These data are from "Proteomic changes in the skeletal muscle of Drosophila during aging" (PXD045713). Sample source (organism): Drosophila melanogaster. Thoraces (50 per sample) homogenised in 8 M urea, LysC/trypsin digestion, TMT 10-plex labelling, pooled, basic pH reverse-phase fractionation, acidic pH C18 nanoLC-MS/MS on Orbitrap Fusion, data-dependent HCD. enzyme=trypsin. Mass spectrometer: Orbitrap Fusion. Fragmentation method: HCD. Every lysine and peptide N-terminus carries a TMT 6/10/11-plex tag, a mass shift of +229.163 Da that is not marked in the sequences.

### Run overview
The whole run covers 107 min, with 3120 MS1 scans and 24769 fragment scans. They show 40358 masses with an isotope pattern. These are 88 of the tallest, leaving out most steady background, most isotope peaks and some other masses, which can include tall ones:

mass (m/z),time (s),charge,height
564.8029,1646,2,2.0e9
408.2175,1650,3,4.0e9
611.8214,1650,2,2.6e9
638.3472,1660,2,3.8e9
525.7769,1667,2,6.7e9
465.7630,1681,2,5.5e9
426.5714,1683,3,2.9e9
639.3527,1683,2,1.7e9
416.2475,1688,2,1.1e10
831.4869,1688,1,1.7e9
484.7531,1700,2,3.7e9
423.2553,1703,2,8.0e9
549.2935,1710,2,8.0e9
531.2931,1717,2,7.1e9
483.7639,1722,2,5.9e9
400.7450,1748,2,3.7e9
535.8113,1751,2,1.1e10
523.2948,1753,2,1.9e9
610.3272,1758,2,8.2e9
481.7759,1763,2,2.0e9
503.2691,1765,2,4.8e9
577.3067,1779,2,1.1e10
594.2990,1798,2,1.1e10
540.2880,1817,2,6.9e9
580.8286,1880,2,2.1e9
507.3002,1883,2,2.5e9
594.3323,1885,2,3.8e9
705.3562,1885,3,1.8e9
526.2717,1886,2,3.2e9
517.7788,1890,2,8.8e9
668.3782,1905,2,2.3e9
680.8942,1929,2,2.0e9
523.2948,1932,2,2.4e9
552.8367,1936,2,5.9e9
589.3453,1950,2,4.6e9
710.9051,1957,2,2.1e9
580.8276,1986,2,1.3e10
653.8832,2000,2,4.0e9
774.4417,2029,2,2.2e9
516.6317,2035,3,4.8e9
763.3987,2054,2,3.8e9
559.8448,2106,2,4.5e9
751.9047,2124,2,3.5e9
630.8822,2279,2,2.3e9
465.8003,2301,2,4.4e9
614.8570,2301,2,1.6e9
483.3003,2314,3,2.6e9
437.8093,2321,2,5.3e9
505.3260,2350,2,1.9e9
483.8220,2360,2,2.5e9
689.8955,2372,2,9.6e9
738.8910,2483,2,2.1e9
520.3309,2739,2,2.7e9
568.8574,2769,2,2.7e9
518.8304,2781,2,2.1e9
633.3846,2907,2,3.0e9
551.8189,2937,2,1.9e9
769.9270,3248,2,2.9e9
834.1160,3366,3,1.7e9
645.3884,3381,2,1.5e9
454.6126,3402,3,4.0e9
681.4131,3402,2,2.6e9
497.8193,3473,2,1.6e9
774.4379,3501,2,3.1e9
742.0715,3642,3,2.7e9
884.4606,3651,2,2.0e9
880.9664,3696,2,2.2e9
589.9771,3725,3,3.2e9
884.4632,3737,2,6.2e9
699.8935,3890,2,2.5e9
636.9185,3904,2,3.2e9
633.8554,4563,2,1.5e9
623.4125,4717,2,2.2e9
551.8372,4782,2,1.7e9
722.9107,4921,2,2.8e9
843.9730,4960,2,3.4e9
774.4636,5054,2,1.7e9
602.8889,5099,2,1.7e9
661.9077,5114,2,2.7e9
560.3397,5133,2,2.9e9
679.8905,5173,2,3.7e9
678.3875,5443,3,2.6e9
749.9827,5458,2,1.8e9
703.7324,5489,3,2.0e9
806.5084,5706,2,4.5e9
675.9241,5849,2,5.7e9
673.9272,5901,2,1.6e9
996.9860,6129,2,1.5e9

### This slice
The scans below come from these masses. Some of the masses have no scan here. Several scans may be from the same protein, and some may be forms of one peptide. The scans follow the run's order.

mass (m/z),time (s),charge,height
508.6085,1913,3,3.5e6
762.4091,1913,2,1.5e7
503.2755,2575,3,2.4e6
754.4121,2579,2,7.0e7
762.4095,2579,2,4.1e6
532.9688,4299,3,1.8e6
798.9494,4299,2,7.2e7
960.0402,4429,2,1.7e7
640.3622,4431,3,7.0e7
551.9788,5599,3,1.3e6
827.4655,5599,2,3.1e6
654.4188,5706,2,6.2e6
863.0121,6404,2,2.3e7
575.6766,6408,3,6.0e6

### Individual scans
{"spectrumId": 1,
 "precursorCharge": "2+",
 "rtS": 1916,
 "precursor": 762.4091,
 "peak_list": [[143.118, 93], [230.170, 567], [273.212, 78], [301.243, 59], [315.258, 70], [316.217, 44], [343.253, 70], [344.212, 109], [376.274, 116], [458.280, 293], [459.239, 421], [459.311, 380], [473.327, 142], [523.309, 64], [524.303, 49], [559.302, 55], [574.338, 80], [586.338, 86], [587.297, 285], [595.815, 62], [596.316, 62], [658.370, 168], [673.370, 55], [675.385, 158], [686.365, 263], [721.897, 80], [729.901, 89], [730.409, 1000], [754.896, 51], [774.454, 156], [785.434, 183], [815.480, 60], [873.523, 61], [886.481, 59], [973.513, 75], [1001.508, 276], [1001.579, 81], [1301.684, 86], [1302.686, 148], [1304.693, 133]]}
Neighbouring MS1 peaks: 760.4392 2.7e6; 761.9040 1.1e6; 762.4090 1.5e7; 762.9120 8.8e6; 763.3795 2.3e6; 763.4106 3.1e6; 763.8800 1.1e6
Putative IDs: {"NDQVVTDM[+15.9949]K": "99%"}
Explained peaks: 230.17: cleaved tag | 316.22: a1 | 344.21: b1 | 376.27: y1 | 459.24: b2 | 459.31: y2-CH4SO | 523.31: y2 | 559.30: a3 | 574.34: y3-CH4SO | 587.30: b3 | 658.37: a4 | 675.39: y4-CH4SO | 686.37: b4 | 730.41: precursor-CH4SO(2+) | 774.45: y5-CH4SO | 785.43: b5 | 873.52: y6-CH4SO | 886.48: b6 | 973.51: a7 | 1001.51: b7 | 1001.58: y7-CH4SO

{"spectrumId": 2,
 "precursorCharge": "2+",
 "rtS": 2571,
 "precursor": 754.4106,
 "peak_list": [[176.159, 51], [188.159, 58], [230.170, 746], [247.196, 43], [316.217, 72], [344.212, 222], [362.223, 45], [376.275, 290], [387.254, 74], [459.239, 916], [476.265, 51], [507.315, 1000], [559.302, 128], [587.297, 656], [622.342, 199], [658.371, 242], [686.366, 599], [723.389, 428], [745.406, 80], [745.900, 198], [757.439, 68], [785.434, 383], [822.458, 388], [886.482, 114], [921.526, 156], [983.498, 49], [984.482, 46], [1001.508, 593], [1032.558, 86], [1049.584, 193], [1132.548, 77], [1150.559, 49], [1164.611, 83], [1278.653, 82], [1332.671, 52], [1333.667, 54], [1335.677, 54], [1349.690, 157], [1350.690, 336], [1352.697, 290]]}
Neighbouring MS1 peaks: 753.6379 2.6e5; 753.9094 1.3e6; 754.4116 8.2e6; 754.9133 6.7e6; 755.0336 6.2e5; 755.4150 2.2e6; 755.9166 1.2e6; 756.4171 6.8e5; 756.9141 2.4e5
Compared with scan 1, this peptide measures about 16.00 Da lighter. The peaks in common include scan 1's b1, b2, b3, b4, b5, b6, b7 and y1. Shifted by that mass: that scan's y2 to 507.32.
Putative IDs: {"NDQVVTDMK": "99%"}
Explained peaks: 230.17: cleaved tag | 316.22: a1 | 344.21: b1 | 376.28: y1 | 459.24: b2 | 507.32: y2 | 559.30: a3 | 587.30: b3 | 622.34: y3 | 658.37: a4 | 686.37: b4 | 723.39: y4 | 745.41: precursor-H2O(2+) | 745.90: precursor-NH3(2+) | 757.44: a5 | 785.43: b5 | 822.46: y5 | 886.48: b6 | 921.53: y6 | 983.50: b7-H2O | 984.48: b7-NH3 | 1001.51: b7 | 1032.56: y7-NH3 | 1049.58: y7 | 1132.55: b8 | 1164.61: y8

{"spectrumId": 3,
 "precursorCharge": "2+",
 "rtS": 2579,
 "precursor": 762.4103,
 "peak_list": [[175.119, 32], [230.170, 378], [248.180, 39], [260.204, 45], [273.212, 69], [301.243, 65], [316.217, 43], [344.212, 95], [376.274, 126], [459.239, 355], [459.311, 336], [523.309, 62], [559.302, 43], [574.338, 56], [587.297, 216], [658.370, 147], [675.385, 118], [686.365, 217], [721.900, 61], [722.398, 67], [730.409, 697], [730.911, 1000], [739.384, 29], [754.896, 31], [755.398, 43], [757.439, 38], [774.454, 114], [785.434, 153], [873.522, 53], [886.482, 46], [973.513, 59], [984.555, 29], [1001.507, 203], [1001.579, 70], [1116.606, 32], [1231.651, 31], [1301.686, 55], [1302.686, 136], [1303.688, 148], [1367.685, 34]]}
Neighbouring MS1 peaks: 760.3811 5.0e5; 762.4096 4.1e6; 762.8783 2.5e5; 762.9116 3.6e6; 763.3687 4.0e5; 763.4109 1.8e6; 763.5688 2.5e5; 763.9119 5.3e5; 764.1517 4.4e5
Same precursor as scan 1, but 11 min later. Shared peaks include that scan's b2, b3, b4, b5, b6, b7, y1 and y2.
Putative IDs: {"NDQVVTDM[+15.9949]K": "99%"}
Explained peaks: 230.17: cleaved tag | 316.22: a1 | 344.21: b1 | 376.27: y1 | 459.24: b2 | 459.31: y2-CH4SO | 523.31: y2 | 559.30: a3 | 574.34: y3-CH4SO | 587.30: b3 | 658.37: a4 | 675.39: y4-CH4SO | 686.37: b4 | 730.41: precursor-CH4SO(2+) | 730.91: precursor-CH4SO(2+) 13C | 739.38: y4 | 757.44: a5 | 774.45: y5-CH4SO | 785.43: b5 | 873.52: y6-CH4SO | 886.48: b6 | 973.51: a7 | 1001.51: b7 | 1001.58: y7-CH4SO | 1116.61: y8-CH4SO

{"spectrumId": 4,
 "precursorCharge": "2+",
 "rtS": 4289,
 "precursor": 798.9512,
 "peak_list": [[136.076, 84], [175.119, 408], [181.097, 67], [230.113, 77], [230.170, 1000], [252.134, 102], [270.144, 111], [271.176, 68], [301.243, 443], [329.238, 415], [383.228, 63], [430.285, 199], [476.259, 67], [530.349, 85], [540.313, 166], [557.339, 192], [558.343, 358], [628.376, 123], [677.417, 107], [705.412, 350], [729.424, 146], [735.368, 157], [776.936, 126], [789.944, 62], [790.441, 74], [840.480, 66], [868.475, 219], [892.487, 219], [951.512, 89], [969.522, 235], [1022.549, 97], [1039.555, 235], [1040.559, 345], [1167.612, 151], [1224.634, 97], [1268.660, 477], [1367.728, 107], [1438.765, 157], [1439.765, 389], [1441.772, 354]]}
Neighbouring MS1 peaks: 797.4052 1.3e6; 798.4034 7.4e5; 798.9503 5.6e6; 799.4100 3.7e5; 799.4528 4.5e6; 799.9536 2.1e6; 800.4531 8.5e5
Putative IDs: {"VTQFYTAPTAIR": "99%"}
Explained peaks: 136.08: imm. Y | 175.12: y1 | 230.11: internal-TQ | 230.17: cleaved tag | 252.13: internal-TAP-H2O | 270.14: internal-TAP | 271.18: y2-NH3 | 301.24: a1 | 329.24: b1 | 383.23: internal-PTAI | 430.29: b2 | 530.35: a3 | 540.31: y5-NH3 | 557.34: y5 | 558.34: b3 | 628.38: y6 | 677.42: a4 | 705.41: b4 | 729.42: y7 | 789.94: precursor-H2O(2+) | 790.44: precursor-NH3(2+) | 840.48: a5 | 868.48: b5 | 892.49: y8 | 951.51: b6-H2O | 969.52: b6 | 1022.55: b7-H2O | 1039.56: y9 | 1040.56: b7 | 1167.61: y10 | 1268.66: y11

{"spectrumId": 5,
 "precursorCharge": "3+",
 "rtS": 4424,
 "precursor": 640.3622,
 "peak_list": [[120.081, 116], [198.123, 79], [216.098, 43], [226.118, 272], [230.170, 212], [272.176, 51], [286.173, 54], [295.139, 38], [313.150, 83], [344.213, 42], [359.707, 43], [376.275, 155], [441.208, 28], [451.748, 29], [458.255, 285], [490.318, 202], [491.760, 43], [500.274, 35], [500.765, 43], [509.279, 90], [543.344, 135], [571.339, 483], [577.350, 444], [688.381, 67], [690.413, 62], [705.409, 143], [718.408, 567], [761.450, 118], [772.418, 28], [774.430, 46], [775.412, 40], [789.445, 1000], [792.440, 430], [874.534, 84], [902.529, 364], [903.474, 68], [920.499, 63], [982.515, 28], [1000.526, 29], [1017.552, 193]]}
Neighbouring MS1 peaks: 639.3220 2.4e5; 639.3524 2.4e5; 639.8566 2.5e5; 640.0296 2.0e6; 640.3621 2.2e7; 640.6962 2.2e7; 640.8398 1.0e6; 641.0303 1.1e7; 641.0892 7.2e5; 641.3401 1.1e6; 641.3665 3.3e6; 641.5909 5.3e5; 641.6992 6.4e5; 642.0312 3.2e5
Putative IDs: {"NNIFALPQSQSNK": "99%"}
Explained peaks: 120.08: imm. F | 198.12: internal-PQ-CO | 216.10: internal-QS | 226.12: internal-PQ | 230.17: cleaved tag | 295.14: internal-PQS-H2O | 313.15: internal-PQS | 344.21: b1 | 376.28: y1 | 441.21: internal-PQSQ | 451.75: y6-H2O(2+) | 458.26: b2 | 490.32: y2 | 500.27: y7-H2O(2+) | 500.77: y7-NH3(2+) | 509.28: y7(2+) | 543.34: a3 | 571.34: b3 | 577.35: y3 | 688.38: y4-NH3 | 690.41: a4 | 705.41: y4 | 718.41: b4 | 761.45: a5 | 772.42: b5-NH3 | 774.43: y5-H2O | 775.41: y5-NH3 | 789.45: b5 | 792.44: y5 | 874.53: a6 | 902.53: b6 | 903.47: y6-NH3 | 920.50: y6 | 1000.53: y7-NH3 | 1017.55: y7

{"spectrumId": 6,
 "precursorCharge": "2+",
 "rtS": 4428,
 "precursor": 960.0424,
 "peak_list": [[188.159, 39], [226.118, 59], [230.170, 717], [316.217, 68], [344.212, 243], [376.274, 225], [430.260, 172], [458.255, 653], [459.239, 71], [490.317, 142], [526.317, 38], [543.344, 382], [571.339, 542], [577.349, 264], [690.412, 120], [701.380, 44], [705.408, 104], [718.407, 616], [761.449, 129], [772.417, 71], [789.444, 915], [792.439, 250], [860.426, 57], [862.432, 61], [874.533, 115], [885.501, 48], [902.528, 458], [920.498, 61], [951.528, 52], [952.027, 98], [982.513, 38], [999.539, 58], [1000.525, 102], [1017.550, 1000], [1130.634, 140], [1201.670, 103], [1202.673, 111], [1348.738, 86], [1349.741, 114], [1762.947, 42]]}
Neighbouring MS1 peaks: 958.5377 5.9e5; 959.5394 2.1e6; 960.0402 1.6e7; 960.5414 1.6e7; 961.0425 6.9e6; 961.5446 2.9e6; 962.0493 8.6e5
The same neutral mass as scan 5, at another charge and at about the same time. Recurring here: scan 5's b6, y1, y2, y3, y4, y5, y6 and y7.
Putative IDs: {"NNIFALPQSQSNK": "99%"}
Explained peaks: 226.12: internal-PQ | 230.17: cleaved tag | 316.22: a1 | 344.21: b1 | 376.27: y1 | 430.26: a2 | 458.26: b2 | 490.32: y2 | 543.34: a3 | 571.34: b3 | 577.35: y3 | 690.41: a4 | 701.38: b4-NH3 | 705.41: y4 | 718.41: b4 | 761.45: a5 | 772.42: b5-NH3 | 789.44: b5 | 792.44: y5 | 874.53: a6 | 885.50: b6-NH3 | 902.53: b6 | 920.50: y6 | 951.53: precursor-NH3(2+) | 952.03: precursor-NH3(2+) 13C | 999.54: y7-H2O | 1000.53: y7-NH3 | 1017.55: y7 | 1130.63: y8 | 1201.67: y9 | 1202.67: y9 13C | 1348.74: y10 | 1349.74: y10 13C

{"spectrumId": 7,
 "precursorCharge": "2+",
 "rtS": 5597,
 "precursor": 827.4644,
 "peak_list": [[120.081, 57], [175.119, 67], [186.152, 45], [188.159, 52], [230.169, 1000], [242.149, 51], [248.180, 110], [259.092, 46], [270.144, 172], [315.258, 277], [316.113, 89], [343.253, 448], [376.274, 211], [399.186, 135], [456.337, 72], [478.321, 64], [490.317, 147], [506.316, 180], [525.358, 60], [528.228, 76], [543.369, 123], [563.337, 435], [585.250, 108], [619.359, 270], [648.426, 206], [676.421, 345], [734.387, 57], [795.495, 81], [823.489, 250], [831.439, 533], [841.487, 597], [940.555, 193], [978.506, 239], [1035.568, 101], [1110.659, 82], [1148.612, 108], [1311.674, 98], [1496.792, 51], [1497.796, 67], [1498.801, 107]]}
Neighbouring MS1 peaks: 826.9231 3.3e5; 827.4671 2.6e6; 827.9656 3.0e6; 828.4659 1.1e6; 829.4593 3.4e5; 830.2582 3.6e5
Putative IDs: {"LYGIFPDENK": "99%"}
Explained peaks: 120.08: imm. F | 230.17: cleaved tag | 315.26: a1 | 343.25: b1 | 376.27: y1 | 478.32: a2 | 490.32: y2 | 506.32: b2 | 563.34: b3 | 619.36: y3 | 648.43: a4 | 676.42: b4 | 734.39: y4 | 795.50: a5 | 823.49: b5 | 831.44: y5 | 978.51: y6 | 1035.57: b7 | 1148.61: y8 | 1311.67: y9

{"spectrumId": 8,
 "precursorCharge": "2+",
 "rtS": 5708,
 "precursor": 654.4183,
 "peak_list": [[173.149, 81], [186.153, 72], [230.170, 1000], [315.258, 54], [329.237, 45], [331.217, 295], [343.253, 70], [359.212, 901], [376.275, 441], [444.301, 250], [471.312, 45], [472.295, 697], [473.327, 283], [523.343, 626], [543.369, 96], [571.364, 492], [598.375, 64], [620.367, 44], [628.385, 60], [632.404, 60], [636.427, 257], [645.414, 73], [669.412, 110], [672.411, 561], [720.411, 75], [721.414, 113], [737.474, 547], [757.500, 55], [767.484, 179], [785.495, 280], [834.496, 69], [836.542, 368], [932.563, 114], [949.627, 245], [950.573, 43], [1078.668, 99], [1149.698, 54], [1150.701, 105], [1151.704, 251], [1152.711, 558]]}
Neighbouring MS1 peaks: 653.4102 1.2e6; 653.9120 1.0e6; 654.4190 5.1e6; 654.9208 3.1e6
Putative IDs: {"EIVTIFK": "99%"}
Explained peaks: 230.17: cleaved tag | 331.22: a1 | 359.21: b1 | 376.28: y1 | 444.30: a2 | 472.30: b2 | 523.34: y2 | 543.37: a3 | 571.36: b3 | 636.43: y3 | 645.41: precursor-H2O(2+) | 672.41: b4 | 737.47: y4 | 757.50: a5 | 767.48: b5-H2O | 785.50: b5 | 836.54: y5 | 932.56: b6 | 949.63: y6

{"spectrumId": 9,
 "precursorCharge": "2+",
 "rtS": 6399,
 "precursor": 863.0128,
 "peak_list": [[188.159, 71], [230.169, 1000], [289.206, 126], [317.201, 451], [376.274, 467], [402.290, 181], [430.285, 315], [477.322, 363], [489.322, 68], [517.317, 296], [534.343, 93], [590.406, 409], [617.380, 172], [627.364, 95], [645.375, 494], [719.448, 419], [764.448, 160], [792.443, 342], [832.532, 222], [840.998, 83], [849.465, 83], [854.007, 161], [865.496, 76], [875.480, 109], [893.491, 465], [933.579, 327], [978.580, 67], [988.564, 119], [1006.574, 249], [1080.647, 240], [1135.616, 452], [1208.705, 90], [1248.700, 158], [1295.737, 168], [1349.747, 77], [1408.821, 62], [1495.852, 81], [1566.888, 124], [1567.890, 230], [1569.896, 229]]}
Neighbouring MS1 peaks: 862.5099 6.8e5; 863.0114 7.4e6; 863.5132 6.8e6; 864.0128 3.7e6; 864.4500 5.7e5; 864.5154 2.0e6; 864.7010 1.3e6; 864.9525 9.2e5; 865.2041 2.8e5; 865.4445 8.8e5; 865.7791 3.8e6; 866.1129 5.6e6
Putative IDs: {"SLSQFTIELTK": "99%"}
Explained peaks: 230.17: cleaved tag | 289.21: a1 | 317.20: b1 | 376.27: y1 | 402.29: a2 | 430.29: b2 | 477.32: y2 | 489.32: a3 | 517.32: b3 | 590.41: y3 | 617.38: a4 | 627.36: b4-H2O | 645.38: b4 | 719.45: y4 | 764.45: a5 | 792.44: b5 | 832.53: y5 | 854.01: precursor-H2O(2+) | 865.50: a6 | 875.48: b6-H2O | 893.49: b6 | 933.58: y6 | 978.58: a7 | 988.56: b7-H2O | 1006.57: b7 | 1080.65: y7 | 1135.62: b8 | 1208.71: y8 | 1248.70: b9 | 1295.74: y9 | 1349.75: b10 | 1408.82: y10

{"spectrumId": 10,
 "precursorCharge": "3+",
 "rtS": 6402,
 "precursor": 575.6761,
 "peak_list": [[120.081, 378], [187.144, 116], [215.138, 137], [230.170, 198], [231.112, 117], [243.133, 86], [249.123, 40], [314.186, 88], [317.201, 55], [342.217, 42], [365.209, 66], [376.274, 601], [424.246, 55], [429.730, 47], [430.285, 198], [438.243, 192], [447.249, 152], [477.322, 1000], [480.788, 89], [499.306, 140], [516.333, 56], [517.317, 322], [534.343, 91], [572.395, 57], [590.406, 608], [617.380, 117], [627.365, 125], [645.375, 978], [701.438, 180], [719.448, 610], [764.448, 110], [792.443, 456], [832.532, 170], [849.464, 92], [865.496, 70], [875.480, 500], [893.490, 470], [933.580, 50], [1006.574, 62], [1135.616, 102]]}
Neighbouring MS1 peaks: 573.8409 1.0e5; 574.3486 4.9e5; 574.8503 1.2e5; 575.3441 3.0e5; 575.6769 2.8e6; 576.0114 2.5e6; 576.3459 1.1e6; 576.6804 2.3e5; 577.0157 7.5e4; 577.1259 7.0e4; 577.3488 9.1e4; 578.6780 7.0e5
Same neutral mass as scan 9, in a different charge state and at about the same time. Shared peaks include scan 9's b7, b8, y1, y2, y3, y4, y5 and y6.
Putative IDs: {"SLSQFTIELTK": "99%"}
Explained peaks: 120.08: imm. F | 187.14: internal-TI-CO | 215.14: internal-TI | 230.17: cleaved tag | 231.11: internal-FT-H2O | 243.13: internal-IE | 249.12: internal-FT | 317.20: b1 | 376.27: y1 | 430.29: b2 | 477.32: y2 | 499.31: b3-H2O | 517.32: b3 | 572.40: y3-H2O | 590.41: y3 | 617.38: a4 | 627.37: b4-H2O | 645.38: b4 | 701.44: y4-H2O | 719.45: y4 | 764.45: a5 | 792.44: b5 | 832.53: y5 | 865.50: a6 | 875.48: b6-H2O | 893.49: b6 | 933.58: y6 | 1006.57: b7 | 1135.62: b8

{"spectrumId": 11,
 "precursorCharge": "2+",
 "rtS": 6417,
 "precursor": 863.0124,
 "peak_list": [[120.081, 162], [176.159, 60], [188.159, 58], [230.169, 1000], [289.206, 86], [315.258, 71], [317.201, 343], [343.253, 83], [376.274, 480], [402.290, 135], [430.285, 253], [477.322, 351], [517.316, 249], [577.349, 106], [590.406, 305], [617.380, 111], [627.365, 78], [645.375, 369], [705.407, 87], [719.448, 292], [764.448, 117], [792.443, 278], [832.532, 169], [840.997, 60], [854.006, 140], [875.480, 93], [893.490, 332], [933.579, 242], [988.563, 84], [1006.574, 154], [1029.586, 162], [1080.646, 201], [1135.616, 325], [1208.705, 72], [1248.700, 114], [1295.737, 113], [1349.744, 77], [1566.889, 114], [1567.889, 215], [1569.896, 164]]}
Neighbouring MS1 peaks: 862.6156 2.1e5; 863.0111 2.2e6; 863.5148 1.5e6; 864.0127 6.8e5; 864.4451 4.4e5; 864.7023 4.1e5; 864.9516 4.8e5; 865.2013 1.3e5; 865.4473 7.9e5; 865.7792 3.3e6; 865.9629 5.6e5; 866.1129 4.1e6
The same precursor as scan 9 and at about the same time. Shared peaks include scan 9's y2, y3, y4, y5, y6, y7, y8 and y9.
Putative IDs: {"SLSQFTIELTK": "99%"}
Explained peaks: 120.08: imm. F | 230.17: cleaved tag | 289.21: a1 | 317.20: b1 | 376.27: y1 | 402.29: a2 | 430.29: b2 | 477.32: y2 | 517.32: b3 | 590.41: y3 | 617.38: a4 | 627.37: b4-H2O | 645.38: b4 | 719.45: y4 | 764.45: a5 | 792.44: b5 | 832.53: y5 | 854.01: precursor-H2O(2+) | 875.48: b6-H2O | 893.49: b6 | 933.58: y6 | 988.56: b7-H2O | 1006.57: b7 | 1080.65: y7 | 1135.62: b8 | 1208.71: y8 | 1248.70: b9 | 1295.74: y9 | 1349.74: b10

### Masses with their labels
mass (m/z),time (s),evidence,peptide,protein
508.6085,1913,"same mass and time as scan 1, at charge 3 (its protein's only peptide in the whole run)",NDQVVTDM[+15.9949]K,Argl (rests on one peptide)
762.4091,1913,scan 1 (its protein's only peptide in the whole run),NDQVVTDM[+15.9949]K,Argl (rests on one peptide)
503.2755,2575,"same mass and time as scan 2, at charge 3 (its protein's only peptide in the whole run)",NDQVVTDMK,Argl (rests on one peptide)
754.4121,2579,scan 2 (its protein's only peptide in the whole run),NDQVVTDMK,Argl (rests on one peptide)
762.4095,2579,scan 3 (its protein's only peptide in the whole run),NDQVVTDM[+15.9949]K,Argl (rests on one peptide)
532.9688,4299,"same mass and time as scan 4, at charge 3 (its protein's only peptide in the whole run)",VTQFYTAPTAIR,AcCoAS (rests on one peptide)
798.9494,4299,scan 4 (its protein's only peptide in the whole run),VTQFYTAPTAIR,AcCoAS (rests on one peptide)
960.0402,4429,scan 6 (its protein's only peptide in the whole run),NNIFALPQSQSNK,"Uncharacterized protein, isoform B (Q7KUX2) (rests on one peptide)"
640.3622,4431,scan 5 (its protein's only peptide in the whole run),NNIFALPQSQSNK,"Uncharacterized protein, isoform B (Q7KUX2) (rests on one peptide)"
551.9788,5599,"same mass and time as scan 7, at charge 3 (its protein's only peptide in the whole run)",LYGIFPDENK,Gasp (rests on one peptide)
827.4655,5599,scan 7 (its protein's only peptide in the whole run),LYGIFPDENK,Gasp (rests on one peptide)
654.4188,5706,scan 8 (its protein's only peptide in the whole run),EIVTIFK,LManIII (rests on one peptide)
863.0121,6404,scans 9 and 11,SLSQFTIELTK,GH28833p (Q9VI66)
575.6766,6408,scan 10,SLSQFTIELTK,GH28833p (Q9VI66)